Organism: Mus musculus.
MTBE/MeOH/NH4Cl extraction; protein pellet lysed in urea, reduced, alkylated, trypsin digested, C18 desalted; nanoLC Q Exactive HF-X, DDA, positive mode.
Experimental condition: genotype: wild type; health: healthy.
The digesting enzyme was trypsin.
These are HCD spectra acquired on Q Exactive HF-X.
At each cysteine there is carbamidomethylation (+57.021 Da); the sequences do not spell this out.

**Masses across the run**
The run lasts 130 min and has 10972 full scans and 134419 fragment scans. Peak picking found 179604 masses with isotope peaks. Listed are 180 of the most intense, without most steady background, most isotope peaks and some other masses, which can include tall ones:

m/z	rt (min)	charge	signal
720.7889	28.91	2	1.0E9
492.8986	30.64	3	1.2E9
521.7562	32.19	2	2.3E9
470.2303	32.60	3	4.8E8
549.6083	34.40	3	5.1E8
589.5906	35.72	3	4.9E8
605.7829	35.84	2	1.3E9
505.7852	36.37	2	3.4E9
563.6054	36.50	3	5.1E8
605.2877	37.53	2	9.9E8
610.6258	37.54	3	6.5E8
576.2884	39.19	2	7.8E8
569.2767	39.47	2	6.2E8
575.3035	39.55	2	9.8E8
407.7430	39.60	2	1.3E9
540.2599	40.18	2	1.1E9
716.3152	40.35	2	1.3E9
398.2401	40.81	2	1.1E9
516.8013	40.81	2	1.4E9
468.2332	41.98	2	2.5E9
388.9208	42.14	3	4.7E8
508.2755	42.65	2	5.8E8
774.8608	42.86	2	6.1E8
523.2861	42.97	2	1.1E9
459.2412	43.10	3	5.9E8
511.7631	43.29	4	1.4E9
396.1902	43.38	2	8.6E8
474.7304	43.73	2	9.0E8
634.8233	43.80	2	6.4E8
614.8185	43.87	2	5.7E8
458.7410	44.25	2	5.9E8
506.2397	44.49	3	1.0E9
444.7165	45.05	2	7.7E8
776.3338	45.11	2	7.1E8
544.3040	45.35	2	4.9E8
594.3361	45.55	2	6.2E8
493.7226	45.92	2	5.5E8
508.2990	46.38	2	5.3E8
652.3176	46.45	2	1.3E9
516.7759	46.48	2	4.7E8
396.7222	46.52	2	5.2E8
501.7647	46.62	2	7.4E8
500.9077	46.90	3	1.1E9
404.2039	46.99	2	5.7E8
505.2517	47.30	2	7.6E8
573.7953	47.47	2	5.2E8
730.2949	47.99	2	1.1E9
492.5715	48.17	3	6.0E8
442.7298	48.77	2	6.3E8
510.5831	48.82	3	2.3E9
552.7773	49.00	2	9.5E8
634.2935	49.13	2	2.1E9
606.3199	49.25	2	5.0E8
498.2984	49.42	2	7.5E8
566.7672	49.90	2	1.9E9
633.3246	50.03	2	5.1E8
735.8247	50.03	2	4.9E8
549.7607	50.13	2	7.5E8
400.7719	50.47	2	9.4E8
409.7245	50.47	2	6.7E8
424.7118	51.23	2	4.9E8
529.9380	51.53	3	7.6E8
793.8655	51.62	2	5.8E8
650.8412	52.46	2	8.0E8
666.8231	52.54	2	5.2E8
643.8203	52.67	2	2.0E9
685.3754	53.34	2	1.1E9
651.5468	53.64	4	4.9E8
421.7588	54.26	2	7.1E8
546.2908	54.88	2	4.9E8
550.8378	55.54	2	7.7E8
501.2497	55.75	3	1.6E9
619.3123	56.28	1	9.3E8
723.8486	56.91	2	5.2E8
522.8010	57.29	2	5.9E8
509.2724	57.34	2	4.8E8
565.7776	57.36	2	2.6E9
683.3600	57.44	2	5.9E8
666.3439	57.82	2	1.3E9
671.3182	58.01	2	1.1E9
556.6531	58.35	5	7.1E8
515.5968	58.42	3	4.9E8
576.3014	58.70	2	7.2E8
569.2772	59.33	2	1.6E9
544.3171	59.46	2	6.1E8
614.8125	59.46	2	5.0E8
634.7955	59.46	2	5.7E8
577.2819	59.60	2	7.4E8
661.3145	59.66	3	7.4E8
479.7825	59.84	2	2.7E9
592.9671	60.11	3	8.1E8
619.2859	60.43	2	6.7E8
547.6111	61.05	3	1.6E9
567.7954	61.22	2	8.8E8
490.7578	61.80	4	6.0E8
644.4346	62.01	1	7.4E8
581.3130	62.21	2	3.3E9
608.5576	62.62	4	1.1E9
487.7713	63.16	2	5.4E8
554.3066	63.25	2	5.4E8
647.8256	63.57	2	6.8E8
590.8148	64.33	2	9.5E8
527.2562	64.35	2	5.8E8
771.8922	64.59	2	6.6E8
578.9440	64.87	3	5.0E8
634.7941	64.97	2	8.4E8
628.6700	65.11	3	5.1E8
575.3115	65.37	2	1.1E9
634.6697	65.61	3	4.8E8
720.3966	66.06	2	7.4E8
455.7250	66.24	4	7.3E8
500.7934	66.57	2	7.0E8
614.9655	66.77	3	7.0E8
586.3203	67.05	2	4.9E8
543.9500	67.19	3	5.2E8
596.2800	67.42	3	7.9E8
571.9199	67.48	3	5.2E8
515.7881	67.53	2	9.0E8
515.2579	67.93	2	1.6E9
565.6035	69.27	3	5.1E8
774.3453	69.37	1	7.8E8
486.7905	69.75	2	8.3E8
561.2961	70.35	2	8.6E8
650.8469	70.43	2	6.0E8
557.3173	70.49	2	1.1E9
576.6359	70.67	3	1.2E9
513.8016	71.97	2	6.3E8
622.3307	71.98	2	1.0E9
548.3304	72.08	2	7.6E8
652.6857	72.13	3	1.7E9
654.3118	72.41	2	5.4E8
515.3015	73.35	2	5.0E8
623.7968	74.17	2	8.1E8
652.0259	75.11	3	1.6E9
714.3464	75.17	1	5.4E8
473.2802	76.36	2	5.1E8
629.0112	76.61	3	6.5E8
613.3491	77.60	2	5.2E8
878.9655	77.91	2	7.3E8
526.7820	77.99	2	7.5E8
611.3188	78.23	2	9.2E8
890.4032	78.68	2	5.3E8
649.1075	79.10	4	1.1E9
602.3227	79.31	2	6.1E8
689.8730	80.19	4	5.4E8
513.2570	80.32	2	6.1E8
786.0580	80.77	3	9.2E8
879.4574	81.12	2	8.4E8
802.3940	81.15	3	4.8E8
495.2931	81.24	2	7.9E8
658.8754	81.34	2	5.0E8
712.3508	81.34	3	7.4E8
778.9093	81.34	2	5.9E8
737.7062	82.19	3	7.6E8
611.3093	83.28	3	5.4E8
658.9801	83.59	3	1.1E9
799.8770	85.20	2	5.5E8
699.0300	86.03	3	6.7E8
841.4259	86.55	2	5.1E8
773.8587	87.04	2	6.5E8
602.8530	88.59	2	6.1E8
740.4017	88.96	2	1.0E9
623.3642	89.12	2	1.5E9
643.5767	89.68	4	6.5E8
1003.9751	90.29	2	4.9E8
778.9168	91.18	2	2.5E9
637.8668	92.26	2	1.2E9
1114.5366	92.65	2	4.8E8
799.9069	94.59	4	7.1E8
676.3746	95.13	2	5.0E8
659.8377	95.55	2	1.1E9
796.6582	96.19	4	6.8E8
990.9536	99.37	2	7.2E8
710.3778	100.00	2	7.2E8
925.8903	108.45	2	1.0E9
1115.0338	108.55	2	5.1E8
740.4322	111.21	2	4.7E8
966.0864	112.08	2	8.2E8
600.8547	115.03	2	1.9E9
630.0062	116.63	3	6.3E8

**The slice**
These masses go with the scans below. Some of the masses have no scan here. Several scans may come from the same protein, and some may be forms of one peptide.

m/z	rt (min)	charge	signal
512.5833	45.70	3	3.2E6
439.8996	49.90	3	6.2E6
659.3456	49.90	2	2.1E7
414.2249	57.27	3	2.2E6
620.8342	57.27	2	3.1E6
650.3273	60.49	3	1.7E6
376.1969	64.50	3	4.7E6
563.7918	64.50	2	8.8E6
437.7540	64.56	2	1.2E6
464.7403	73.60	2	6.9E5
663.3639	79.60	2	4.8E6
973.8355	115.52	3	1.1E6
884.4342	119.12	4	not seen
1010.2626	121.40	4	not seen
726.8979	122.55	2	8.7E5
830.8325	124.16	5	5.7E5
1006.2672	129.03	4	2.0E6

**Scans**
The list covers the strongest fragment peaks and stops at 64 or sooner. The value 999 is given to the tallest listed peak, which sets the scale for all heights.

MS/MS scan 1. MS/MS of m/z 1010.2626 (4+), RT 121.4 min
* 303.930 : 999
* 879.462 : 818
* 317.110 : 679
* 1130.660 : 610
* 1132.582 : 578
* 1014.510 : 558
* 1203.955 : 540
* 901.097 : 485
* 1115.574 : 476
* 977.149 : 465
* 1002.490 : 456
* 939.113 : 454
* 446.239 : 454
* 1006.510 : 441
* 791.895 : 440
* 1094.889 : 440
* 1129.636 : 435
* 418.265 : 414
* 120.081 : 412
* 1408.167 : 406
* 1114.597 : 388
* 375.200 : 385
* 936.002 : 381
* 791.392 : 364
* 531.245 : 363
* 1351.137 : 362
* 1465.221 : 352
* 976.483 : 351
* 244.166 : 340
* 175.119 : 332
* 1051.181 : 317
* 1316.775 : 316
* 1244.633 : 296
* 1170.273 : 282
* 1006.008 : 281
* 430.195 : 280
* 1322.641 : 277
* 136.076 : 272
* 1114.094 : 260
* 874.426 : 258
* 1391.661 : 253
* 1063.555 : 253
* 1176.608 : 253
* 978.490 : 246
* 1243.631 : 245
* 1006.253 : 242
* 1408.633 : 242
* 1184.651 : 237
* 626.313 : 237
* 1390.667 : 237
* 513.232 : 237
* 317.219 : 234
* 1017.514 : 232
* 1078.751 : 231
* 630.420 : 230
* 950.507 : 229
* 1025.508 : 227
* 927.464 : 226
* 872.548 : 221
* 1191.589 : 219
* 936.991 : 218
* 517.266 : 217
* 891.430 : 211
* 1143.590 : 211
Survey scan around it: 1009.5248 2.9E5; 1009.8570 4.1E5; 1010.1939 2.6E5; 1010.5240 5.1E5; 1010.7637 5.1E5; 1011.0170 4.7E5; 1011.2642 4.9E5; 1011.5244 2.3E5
Best candidate: DFHPVPSIIGINNDEYGWILPTIM(ox)DPAQKIEEITR - 60%
Source protein: Pyrethroid hydrolase Ces2e (Ces2e, Q8BK48), if the peptide is right
Peak assignments:
- 120.081: imm F
- 136.076: imm Y
- 175.119: y1
- 879.462: y15(2+)
- 936.002: y16(2+)
- 1006.008: prec-17(4+)
- 1006.253: prec-17(4+) 13C
- 1006.510: prec-17(4+) 13C2
- 1063.555: b10
- 1114.094: y19(2+)
- 1114.597: y19(2+) 13C
- 1184.651: y10

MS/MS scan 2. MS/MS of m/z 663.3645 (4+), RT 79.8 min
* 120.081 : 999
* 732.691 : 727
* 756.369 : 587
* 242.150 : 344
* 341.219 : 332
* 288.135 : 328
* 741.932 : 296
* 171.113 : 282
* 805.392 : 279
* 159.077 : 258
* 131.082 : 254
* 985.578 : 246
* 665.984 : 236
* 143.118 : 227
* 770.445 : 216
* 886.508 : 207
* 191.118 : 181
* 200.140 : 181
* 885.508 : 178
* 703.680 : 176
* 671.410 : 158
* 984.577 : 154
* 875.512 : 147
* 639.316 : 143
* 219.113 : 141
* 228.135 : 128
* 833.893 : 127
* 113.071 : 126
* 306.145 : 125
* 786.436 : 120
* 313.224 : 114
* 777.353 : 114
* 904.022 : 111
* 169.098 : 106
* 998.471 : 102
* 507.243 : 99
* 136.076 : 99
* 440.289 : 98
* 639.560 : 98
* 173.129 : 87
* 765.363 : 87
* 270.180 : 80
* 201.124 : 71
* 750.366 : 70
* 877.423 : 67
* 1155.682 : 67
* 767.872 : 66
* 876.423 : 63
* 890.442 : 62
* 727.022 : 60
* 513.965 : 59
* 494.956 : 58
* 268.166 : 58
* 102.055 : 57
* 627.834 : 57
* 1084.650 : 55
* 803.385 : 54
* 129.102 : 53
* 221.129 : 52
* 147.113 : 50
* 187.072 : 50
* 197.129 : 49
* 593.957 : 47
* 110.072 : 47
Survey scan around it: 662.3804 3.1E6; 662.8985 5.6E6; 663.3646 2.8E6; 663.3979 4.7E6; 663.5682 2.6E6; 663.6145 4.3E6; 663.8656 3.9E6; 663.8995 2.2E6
Best candidate: unknown

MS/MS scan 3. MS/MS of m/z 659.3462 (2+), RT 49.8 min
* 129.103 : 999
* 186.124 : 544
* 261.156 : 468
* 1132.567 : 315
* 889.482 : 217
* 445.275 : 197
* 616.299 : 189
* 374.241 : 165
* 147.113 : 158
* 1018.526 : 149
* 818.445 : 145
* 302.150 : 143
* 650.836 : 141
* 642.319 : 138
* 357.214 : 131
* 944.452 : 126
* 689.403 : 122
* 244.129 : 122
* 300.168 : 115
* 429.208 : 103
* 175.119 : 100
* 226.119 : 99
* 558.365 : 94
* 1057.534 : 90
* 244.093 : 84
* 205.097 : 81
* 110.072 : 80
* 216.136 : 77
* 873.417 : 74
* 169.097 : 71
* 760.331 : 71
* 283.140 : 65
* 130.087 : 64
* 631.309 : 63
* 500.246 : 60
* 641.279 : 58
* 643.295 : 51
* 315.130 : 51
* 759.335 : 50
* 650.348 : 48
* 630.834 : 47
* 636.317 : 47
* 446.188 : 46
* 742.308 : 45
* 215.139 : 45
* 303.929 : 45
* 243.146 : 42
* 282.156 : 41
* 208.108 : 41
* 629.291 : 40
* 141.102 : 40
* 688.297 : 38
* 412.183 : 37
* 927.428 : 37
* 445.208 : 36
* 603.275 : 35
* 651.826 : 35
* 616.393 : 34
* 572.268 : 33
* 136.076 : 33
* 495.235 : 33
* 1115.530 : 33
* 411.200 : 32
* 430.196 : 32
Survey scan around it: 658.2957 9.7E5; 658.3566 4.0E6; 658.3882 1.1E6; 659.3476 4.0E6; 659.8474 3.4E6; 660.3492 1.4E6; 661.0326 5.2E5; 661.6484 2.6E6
Best candidate: GKNEAEMLAINK - 99%
Source protein: Pyrethroid hydrolase Ces2e (Ces2e, Q8BK48)
Peak assignments:
- 129.103: y1-18
- 130.087: y1-17
- 147.113: y1
- 169.097: b2-17
- 186.124: b2
- 243.146: y2-18
- 244.093: int(NE)
- 244.129: y2-17
- 261.156: y2
- 282.156: b3-18
- 283.140: b3-17
- 300.168: b3
- 315.130: int(NEA)
- 357.214: y3-17
- 374.241: y3
- 411.200: b4-18
- 412.183: b4-17
- 429.208: b4
- 445.275: y4
- 500.246: b5
- 558.365: y5
- 629.291: b6
- 630.834: y11(2+)
- 650.836: prec-17(2+)
- 689.403: y6
- 760.331: b7
- 818.445: y7
- 873.417: b8
- 889.482: y8
- 927.428: b9-17
- 944.452: b9
- 1018.526: y9
- 1057.534: b10
- 1132.567: y10

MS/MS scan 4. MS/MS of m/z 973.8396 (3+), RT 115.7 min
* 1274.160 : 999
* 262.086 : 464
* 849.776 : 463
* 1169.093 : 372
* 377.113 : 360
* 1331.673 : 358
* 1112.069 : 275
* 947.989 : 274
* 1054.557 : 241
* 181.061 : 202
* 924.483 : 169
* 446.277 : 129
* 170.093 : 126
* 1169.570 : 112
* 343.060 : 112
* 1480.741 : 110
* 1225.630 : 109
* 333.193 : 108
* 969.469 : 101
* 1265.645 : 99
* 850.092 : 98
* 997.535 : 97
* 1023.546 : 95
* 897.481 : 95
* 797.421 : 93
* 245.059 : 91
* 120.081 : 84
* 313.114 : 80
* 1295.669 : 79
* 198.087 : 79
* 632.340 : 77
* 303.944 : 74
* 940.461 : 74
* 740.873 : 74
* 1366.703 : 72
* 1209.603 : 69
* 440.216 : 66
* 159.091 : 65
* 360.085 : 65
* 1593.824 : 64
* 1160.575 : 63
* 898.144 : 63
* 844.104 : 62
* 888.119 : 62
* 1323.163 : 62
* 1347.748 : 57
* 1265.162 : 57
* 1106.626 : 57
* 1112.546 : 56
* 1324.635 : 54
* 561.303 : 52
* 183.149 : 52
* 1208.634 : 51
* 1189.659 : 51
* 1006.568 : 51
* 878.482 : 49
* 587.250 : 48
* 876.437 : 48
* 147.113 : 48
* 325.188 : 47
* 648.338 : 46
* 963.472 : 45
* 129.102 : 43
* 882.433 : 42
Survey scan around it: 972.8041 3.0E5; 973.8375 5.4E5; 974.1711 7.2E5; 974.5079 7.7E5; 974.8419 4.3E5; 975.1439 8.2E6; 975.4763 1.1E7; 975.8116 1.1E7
Best candidate: ASSIPGHPLQLFVFTDGEVSDTFSVIR - 60%
Source protein: von Willebrand factor A domain-containing protein 5A (Vwa5a, Q99KC8), if the peptide is right
Peak assignments:
- 120.081: imm F
- 924.483: y8
- 940.461: b18-17(2+)
- 1023.546: y9
- 1209.603: y11
- 1324.635: y12
- 1347.748: b13

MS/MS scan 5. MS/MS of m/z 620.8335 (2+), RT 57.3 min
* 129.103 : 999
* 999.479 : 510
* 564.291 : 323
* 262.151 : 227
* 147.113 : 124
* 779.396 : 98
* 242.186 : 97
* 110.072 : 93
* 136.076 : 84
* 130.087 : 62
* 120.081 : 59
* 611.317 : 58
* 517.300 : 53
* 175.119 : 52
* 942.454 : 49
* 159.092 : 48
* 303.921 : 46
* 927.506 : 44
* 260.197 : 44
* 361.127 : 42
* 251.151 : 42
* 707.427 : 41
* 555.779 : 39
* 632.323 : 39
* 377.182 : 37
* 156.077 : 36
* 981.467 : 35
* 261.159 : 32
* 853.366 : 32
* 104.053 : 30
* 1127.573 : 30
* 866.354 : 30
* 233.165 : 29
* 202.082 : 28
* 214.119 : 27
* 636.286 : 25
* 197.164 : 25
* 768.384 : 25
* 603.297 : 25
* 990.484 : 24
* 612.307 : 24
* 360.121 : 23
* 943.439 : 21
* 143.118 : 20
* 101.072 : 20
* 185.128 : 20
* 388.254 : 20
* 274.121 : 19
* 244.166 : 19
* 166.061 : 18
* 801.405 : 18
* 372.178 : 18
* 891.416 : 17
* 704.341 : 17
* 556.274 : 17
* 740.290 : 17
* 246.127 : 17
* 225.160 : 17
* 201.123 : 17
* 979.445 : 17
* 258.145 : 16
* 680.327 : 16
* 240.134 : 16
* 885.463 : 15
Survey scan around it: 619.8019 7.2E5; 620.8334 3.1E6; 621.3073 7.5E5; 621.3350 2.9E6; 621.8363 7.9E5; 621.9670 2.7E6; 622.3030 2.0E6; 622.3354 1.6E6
Best candidate: IKGYFDEQLK - 99%
Source protein: Large ribosomal subunit protein mL49 (Mrpl49, Q9CQ40)
Peak assignments:
- 101.072: imm Q
- 120.081: imm F
- 129.103: y1-18
- 130.087: y1-17
- 136.076: imm Y
- 147.113: y1
- 225.160: b2-17
- 242.186: b2
- 260.197: y2
- 388.254: y3
- 517.300: y4
- 555.779: y9-17(2+)
- 564.291: y9(2+)
- 632.323: y5
- 779.396: y6
- 942.454: y7
- 981.467: b8
- 999.479: y8
- 1127.573: y9

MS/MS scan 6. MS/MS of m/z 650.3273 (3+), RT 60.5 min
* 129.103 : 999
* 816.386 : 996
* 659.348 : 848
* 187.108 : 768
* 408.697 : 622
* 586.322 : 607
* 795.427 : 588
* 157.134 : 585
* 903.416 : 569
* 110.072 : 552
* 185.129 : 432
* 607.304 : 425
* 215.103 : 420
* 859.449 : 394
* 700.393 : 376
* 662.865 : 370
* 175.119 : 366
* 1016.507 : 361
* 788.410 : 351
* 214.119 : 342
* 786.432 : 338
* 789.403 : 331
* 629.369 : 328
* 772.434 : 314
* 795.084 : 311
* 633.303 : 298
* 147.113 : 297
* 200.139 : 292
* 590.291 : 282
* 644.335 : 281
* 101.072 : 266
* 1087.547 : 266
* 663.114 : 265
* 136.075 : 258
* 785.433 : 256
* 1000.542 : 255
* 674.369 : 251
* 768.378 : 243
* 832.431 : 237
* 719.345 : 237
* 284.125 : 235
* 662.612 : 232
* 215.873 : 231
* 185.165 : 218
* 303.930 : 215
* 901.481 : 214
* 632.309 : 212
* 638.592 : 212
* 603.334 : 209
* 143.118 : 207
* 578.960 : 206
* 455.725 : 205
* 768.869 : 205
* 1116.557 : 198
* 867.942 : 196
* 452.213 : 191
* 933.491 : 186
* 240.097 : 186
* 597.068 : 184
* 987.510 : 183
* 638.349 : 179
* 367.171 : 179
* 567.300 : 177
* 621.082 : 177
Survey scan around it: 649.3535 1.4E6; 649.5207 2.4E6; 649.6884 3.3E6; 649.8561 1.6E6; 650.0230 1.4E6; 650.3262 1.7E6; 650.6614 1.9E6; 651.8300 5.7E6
Best candidate: DVAKEFDKLSPEESQAR - 99%
Source protein: Reticulocalbin-3 (Rcn3, Q8BH97)
Peak assignments:
- 101.072: imm Q
- 175.119: y1
- 187.108: a2
- 215.103: b2
- 408.697: y7(2+)
- 452.213: y8(2+)
- 567.300: b10(2+)
- 578.960: y15(3+)
- 590.291: y5
- 607.304: b11-17(2+)
- 719.345: y6
- 768.378: y13(2+)
- 816.386: y7
- 832.431: y14(2+)
- 867.942: y15(2+)
- 903.416: y8
- 1016.507: y9
- 1116.557: b10-17

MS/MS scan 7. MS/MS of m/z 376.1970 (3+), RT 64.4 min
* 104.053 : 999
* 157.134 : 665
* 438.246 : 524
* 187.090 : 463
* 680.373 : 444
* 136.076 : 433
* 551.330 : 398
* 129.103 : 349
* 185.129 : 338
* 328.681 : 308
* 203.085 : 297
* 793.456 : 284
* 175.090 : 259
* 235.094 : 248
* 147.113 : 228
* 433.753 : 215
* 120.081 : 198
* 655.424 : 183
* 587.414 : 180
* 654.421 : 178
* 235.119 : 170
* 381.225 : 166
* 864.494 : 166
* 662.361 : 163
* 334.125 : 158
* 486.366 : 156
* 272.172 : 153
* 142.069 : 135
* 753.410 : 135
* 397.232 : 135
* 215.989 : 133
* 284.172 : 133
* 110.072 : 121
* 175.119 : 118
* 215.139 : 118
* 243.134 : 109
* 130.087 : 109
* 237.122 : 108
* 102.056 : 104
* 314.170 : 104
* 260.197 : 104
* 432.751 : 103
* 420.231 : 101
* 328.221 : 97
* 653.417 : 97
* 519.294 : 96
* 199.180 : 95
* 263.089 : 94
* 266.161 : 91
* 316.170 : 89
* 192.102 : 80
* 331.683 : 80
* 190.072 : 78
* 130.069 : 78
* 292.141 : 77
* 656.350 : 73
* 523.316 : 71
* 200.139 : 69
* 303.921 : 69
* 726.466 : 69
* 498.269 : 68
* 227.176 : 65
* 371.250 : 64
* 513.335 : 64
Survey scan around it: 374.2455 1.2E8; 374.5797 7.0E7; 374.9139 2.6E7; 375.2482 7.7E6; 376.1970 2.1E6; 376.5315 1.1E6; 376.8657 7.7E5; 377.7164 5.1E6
Best candidate: MMALELGPHK - 99%
Source protein: L-xylulose reductase (Dcxr, Q91X52)
Peak assignments:
- 102.056: imm E
- 104.053: imm M
- 110.072: imm H
- 129.103: y1-18
- 130.087: y1-17
- 147.113: y1
- 235.094: a2
- 263.089: b2
- 266.161: y2-18
- 284.172: y2
- 292.141: int(GPH)
- 314.170: int(ALE)
- 316.170: int(MAL)
- 331.683: y6-18(2+)
- 334.125: b3
- 381.225: y3
- 397.232: y7(2+)
- 432.751: y8(2+)
- 438.246: y4
- 498.269: y9(2+)
- 551.330: y5
- 662.361: y6-18
- 680.373: y6
- 793.456: y7
- 864.494: y8

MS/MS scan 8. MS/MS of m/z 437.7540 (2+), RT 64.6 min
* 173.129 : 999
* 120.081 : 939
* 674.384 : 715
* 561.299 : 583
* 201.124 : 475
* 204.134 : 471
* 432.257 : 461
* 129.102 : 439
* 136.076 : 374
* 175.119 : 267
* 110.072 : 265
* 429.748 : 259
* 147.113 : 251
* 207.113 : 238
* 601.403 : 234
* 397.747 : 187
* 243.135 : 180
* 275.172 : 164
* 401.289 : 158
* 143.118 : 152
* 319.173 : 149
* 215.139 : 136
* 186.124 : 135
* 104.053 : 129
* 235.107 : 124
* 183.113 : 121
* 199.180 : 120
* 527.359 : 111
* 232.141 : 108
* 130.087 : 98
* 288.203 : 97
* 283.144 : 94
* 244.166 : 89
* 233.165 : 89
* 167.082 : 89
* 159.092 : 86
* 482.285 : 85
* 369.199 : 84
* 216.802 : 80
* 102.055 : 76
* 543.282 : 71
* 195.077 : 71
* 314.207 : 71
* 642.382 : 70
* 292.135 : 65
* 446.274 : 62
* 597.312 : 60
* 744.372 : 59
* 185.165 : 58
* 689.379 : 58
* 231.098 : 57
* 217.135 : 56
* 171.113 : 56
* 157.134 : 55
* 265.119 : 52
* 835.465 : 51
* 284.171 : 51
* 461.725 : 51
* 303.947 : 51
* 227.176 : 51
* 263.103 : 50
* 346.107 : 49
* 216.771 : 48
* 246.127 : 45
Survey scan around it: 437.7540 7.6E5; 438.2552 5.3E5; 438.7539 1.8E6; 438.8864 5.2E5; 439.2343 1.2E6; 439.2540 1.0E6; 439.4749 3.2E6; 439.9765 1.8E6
Best candidate: SLLEISGR - 99%
Source protein: MTOR-associated protein MEAK7 (Meak7, Q8K0P3)
Peak assignments:
- 102.055: imm E
- 173.129: a2
- 175.119: y1
- 183.113: b2-18
- 201.124: b2
- 232.141: y2
- 314.207: b3
- 319.173: y3
- 432.257: y4
- 561.299: y5
- 674.384: y6

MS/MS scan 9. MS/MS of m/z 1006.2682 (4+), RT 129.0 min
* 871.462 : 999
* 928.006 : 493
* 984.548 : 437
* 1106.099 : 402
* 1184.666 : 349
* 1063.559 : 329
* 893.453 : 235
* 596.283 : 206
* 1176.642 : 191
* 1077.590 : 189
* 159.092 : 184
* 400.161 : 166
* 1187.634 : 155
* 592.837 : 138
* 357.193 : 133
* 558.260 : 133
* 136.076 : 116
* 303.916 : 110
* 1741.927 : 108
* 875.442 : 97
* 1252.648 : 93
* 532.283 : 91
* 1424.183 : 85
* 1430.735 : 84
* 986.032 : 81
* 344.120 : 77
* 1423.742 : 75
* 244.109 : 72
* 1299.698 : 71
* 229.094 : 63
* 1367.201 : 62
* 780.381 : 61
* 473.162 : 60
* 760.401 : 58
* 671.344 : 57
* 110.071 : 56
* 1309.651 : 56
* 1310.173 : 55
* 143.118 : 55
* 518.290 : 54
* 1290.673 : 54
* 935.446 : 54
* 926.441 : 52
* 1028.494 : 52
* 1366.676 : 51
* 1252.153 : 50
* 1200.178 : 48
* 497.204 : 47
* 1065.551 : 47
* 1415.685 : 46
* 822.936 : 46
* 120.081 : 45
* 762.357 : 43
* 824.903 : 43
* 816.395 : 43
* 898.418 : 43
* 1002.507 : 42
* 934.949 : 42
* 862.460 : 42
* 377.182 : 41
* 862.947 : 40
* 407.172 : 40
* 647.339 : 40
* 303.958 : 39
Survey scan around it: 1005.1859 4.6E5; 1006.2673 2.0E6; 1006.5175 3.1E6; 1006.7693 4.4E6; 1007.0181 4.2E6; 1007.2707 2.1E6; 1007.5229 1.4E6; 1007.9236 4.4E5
Best candidate: DFHPVPSIIGINNDEYGWILPTIMDPAQKIEEITR - 99%
Source protein: Pyrethroid hydrolase Ces2e (Ces2e, Q8BK48)
Peak assignments:
- 110.071: imm H
- 120.081: imm F
- 136.076: imm Y
- 159.092: imm W
- 229.094: int(NN)
- 244.109: int(GW)
- 344.120: int(NND)
- 357.193: int(GWI)
- 400.161: b3
- 407.172: int(YGW)
- 473.162: int(NNDE)
- 518.290: y4
- 532.283: b10(2+)
- 558.260: int(PTIMD)
- 592.837: y10(2+)
- 596.283: b5
- 647.339: y5
- 762.357: b7-18
- 816.395: b15-17(2+)
- 822.936: y14(2+)
- 824.903: b15(2+)
- 862.460: y15-18(2+)
- 862.947: y15-17(2+)
- 871.462: y15(2+)
- 875.442: b8-18
- 893.453: b8
- 926.441: b17-17(2+)
- 928.006: y16(2+)
- 934.949: b17(2+)
- 935.446: b17(2+) 13C
- 984.548: y17(2+)
- 1063.559: b10
- 1077.590: y18(2+)
- 1106.099: y19(2+)
- 1176.642: b11
- 1184.666: y10
- 1187.634: y20(2+)
- 1252.153: y21(2+)
- 1252.648: y21(2+) 13C
- 1299.698: y11
- 1366.676: y23(2+)
- 1430.735: y12
- 1741.927: y15

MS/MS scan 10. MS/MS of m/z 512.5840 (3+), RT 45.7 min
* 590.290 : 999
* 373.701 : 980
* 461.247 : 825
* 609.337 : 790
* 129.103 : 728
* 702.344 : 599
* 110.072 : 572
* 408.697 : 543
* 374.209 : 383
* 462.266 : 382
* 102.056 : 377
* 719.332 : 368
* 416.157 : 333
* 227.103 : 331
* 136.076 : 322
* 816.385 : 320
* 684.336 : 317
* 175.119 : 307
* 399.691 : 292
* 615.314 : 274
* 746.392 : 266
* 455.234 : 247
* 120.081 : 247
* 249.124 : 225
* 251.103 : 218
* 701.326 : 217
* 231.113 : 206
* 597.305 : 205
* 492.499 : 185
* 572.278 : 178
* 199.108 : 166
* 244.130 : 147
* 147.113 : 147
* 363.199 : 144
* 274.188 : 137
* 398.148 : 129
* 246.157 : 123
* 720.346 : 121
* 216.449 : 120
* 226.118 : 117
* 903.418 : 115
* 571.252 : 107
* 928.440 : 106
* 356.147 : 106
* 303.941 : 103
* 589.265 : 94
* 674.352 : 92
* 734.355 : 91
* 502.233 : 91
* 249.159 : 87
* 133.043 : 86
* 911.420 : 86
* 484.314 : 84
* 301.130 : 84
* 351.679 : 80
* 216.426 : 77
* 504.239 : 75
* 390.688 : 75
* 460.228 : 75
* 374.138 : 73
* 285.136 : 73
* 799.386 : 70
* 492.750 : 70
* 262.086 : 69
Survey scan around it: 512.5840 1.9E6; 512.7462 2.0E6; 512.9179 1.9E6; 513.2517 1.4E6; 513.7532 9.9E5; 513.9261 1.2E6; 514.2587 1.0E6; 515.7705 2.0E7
Relative to scan 6, the neutral mass is about 413.23 Da lighter. The peaks in common include scan 6's y1, y5, y6, y7, y7(2+) and y8.
Best candidate: EFDKLSPEESQAR - 99%
Source protein: Reticulocalbin-3 (Rcn3, Q8BH97)
Peak assignments:
- 102.056: a1
- 120.081: imm F
- 175.119: y1
- 199.108: int(PE-28)
- 227.103: int(PE)
- 244.130: int(DK)
- 246.157: y2
- 249.124: a2
- 351.679: b6-18(2+)
- 356.147: int(PEE)
- 374.138: b3-18
- 399.691: y7-18(2+)
- 408.697: y7(2+)
- 461.247: y4
- 502.233: b4-18
- 572.278: y5-18
- 590.290: y5
- 615.314: b5-18
- 701.326: y6-18
- 702.344: b6-18
- 719.332: y6
- 816.385: y7
- 903.418: y8
- 928.440: b8-18
Apparently also in the isolation window: DYHFVTSR (2+, m/z 512.75): y3 363.199, b3 416.157, y4 462.266, y5 609.337, y6 746.392

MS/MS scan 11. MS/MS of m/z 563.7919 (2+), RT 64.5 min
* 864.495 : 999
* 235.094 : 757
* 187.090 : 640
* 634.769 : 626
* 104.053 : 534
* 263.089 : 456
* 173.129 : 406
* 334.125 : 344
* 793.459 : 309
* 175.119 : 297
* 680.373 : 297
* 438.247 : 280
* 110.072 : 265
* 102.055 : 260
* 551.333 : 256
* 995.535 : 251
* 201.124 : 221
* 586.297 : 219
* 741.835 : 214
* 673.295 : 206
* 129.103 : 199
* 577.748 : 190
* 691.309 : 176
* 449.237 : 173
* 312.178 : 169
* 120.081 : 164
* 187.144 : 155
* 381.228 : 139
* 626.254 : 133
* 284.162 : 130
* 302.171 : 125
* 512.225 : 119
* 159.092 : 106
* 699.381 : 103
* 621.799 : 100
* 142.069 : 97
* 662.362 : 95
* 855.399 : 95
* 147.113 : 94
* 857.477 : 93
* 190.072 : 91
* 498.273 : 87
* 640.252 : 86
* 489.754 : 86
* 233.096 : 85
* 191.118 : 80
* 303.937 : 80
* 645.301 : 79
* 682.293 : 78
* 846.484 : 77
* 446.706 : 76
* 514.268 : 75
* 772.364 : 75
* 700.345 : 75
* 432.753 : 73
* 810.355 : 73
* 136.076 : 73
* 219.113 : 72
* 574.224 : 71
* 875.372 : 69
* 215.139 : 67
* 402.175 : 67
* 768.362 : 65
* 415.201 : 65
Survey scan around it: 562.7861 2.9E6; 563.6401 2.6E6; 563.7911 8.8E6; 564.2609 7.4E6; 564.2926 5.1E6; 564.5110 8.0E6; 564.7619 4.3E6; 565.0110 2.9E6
The same neutral mass as scan 7, at another charge and at about the same time. The peaks in common include scan 7's y3, y4, y5, y6, y7, y8, y8(2+) and y9(2+).
Best candidate: MMALELGPHK - 99%
Source protein: L-xylulose reductase (Dcxr, Q91X52)
Peak assignments:
- 102.055: imm E
- 104.053: imm M
- 110.072: imm H
- 129.103: y1-18
- 147.113: y1
- 235.094: a2
- 263.089: b2
- 334.125: b3
- 381.228: y3
- 432.753: y8(2+)
- 438.247: y4
- 489.754: y9-17(2+)
- 498.273: y9(2+)
- 551.333: y5
- 662.362: y6-18
- 680.373: y6
- 793.459: y7
- 846.484: y8-18
- 864.495: y8
- 995.535: y9
Apparently also in the isolation window: TYHDGVVTINMMCAESNRR (4+, m/z 564.26): y1 175.119, b3 402.175, b5 574.224, b6 673.295, b7 772.364

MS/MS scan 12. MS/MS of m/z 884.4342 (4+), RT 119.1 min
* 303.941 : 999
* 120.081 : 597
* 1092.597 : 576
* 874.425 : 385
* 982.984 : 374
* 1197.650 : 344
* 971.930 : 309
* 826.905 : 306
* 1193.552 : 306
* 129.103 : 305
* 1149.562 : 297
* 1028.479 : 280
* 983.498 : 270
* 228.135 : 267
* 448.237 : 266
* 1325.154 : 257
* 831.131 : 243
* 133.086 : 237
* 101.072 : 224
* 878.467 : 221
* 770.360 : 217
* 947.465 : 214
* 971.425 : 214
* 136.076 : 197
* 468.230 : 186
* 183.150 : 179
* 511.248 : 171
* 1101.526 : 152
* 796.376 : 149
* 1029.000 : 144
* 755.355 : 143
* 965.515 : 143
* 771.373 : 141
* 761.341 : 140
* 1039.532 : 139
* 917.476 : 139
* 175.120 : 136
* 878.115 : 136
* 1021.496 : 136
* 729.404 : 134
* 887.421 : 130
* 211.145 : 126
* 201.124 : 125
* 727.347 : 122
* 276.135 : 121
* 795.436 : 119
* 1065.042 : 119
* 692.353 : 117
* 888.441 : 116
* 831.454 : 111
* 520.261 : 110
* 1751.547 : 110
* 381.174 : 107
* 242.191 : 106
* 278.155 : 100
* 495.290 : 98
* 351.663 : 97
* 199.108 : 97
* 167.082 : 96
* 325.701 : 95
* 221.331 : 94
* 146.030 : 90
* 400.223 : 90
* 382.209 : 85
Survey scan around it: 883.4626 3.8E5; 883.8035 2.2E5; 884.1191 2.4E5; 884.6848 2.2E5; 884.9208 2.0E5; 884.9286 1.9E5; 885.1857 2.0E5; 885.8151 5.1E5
Best candidate: INTAIQDMPESQEIAQLLSGSYIHYFHCLR - 90%
Source protein: CDK5 regulatory subunit-associated protein 3 (Cdk5rap3, Q99LM2)
Peak assignments:
- 101.072: imm Q
- 120.081: imm F
- 136.076: imm Y
- 175.120: y1
- 228.135: b2
- 382.209: b4-18
- 400.223: b4
- 448.237: y3
- 495.290: b5-18
- 770.360: y12(2+)
- 826.905: y13(2+)
- 874.425: y14-18(2+)
- 887.421: b8
- 947.465: y15(2+)
- 982.984: y16(2+)
- 1039.532: y17(2+)

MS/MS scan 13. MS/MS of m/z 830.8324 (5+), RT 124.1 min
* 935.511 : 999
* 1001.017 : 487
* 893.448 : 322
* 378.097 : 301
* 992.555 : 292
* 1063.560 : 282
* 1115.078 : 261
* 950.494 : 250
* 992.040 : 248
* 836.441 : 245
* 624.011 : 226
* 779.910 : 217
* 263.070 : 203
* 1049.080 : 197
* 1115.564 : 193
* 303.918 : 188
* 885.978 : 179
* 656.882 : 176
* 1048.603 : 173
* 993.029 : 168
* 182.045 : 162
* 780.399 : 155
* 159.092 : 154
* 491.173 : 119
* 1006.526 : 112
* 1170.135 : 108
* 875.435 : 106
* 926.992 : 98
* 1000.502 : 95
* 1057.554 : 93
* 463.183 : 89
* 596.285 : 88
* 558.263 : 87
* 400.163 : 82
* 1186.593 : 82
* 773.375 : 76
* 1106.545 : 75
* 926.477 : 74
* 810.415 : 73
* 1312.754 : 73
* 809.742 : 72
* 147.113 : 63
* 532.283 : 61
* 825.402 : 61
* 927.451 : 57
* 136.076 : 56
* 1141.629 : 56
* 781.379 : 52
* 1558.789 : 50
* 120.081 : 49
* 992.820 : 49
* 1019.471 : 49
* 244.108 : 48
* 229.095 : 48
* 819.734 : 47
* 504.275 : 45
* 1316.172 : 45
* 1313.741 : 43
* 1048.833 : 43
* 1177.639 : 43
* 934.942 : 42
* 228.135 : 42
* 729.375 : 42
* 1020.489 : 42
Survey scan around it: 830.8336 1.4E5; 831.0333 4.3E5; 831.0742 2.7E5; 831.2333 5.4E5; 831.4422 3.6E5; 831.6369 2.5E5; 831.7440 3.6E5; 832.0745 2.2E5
Compared with scan 9, the neutral mass is about 128.08 Da heavier. Shared peaks include that scan's b3, b5, b8, b10, b10(2+) and b17(2+). Moved by the same mass, divided by the ion's charge: scan 9's y10 to 1312.754 (y11 here), y10(2+) to 656.882 (y11(2+) here), y15(2+) to 935.511 (y16(2+) here), y16(2+) to 992.040 (y17(2+) here), y17(2+) to 1048.603 (y18(2+) here).
Best candidate: DFHPVPSIIGINNDEYGWILPTIMDPAQKIEEITRK - 90%
Source protein: Pyrethroid hydrolase Ces2e (Ces2e, Q8BK48)
Peak assignments:
- 120.081: imm F
- 136.076: imm Y
- 147.113: y1
- 159.092: imm W
- 228.135: int(IN)
- 229.095: int(NN)
- 244.108: int(GW)
- 400.163: b3
- 532.283: b10(2+)
- 596.285: b5
- 624.011: y16(3+)
- 656.882: y11(2+)
- 779.910: y13(2+)
- 875.435: b8-18
- 893.448: b8
- 926.992: y16-17(2+)
- 934.942: b17(2+)
- 935.511: y16(2+)
- 992.040: y17(2+)
- 1006.526: b9
- 1019.471: b18-17(2+)
- 1048.603: y18(2+)
- 1063.560: b10
- 1141.629: y19(2+)
- 1170.135: y20(2+)
- 1312.754: y11
- 1316.172: y22(2+)
- 1558.789: b28-18(2+)

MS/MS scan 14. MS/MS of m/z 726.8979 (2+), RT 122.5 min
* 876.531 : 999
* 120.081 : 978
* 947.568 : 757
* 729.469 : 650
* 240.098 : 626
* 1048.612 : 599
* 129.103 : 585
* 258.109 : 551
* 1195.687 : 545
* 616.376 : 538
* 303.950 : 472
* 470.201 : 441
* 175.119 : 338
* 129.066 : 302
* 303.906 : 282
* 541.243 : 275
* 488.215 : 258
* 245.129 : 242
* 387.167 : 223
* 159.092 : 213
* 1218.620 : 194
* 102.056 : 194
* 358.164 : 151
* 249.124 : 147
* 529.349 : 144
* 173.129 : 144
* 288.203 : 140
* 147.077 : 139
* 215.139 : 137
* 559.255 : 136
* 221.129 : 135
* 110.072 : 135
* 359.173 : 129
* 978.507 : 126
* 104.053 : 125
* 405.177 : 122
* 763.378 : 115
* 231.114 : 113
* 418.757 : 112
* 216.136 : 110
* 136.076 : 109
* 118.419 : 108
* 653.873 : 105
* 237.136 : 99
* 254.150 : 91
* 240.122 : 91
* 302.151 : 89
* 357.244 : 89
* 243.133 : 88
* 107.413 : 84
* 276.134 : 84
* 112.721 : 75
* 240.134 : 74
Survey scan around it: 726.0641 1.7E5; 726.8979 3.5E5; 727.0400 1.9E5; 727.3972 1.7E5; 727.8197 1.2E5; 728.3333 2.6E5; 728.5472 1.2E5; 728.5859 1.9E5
Best candidate: EQFTAFLSQLLR - 99%
Source protein: MTOR-associated protein MEAK7 (Meak7, Q8K0P3)
Peak assignments:
- 102.056: a1
- 120.081: imm F
- 175.119: y1
- 221.129: int(FT-28)
- 231.114: int(FT-18)
- 240.098: b2-18
- 249.124: int(FT)
- 258.109: b2
- 276.134: int(QF)
- 288.203: y2
- 387.167: b3-18
- 405.177: b3
- 488.215: b4-18
- 529.349: y4
- 559.255: b5-18
- 616.376: y5
- 729.469: y6
- 876.531: y7
- 947.568: y8
- 1048.612: y9
- 1195.687: y10

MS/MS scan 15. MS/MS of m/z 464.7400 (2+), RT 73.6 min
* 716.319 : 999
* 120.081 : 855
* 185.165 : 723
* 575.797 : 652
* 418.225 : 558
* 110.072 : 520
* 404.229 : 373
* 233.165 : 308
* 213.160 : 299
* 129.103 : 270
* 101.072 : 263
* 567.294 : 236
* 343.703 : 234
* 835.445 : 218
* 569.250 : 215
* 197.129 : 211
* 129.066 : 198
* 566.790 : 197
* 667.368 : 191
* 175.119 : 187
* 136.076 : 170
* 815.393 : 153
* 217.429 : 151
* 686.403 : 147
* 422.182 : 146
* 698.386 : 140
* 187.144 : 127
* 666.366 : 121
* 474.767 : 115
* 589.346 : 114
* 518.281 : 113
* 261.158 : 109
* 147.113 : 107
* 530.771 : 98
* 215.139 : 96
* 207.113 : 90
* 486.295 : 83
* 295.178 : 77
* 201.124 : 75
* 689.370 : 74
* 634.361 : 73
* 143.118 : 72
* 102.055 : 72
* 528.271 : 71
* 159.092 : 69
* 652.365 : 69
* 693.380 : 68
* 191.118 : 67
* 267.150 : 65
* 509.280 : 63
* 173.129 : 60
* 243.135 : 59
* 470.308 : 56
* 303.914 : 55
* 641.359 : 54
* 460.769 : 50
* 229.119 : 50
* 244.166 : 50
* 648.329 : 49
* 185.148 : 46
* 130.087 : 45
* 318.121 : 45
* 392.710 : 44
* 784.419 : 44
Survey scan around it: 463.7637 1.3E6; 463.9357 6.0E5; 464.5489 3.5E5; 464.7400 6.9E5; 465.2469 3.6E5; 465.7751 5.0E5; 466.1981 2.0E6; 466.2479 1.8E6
Best candidate: IVFFSCR - 99%
Source protein: Repressor of RNA polymerase III transcription MAF1 homolog (Maf1, Q9D0U6)
Peak assignments:
- 120.081: imm F
- 175.119: y1
- 185.165: a2
- 213.160: b2
- 318.121: y2-17
- 422.182: y3
- 569.250: y4
- 716.319: y5
- 815.393: y6

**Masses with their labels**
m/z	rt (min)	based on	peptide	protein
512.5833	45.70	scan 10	EFDKLSPEESQAR	Rcn3
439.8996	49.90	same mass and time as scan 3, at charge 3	GKNEAEMLAINK	Ces2e
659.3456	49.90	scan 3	GKNEAEMLAINK	Ces2e
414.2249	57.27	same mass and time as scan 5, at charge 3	IKGYFDEQLK	Mrpl49
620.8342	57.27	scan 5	IKGYFDEQLK	Mrpl49
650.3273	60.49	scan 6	DVAKEFDKLSPEESQAR	Rcn3
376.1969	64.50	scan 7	MMALELGPHK	Dcxr
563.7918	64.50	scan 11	MMALELGPHK	Dcxr
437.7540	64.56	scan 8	SLLEISGR	Meak7
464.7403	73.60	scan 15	IVFFSCR	Maf1
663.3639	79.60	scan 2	unknown	-
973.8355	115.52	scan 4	ASSIPGHPLQLFVFTDGEVSDTFSVIR (uncertain)	Vwa5a, if the peptide is right
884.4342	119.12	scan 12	INTAIQDMPESQEIAQLLSGSYIHYFHCLR	Cdk5rap3
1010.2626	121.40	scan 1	DFHPVPSIIGINNDEYGWILPTIM(ox)DPAQKIEEITR (uncertain)	Ces2e, if the peptide is right
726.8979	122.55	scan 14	EQFTAFLSQLLR	Meak7
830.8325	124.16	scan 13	DFHPVPSIIGINNDEYGWILPTIMDPAQKIEEITRK	Ces2e
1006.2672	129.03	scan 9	DFHPVPSIIGINNDEYGWILPTIMDPAQKIEEITR	Ces2e

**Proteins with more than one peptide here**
- Scans 3, 9 and 13: 3 peptides of Pyrethroid hydrolase Ces2e (Ces2e, Q8BK48). These scans cover residues 294-305 and 331-366 of its 559 residues. Scan 1 may belong here too.
- Scans 6 and 10: 2 peptides of Reticulocalbin-3 (Rcn3, Q8BH97). These scans cover residues 63-79 of its 328 residues.
- Scans 8 and 14: 2 peptides of MTOR-associated protein MEAK7 (Meak7, Q8K0P3). These scans cover residues 87-98 and 433-440 of its 455 residues.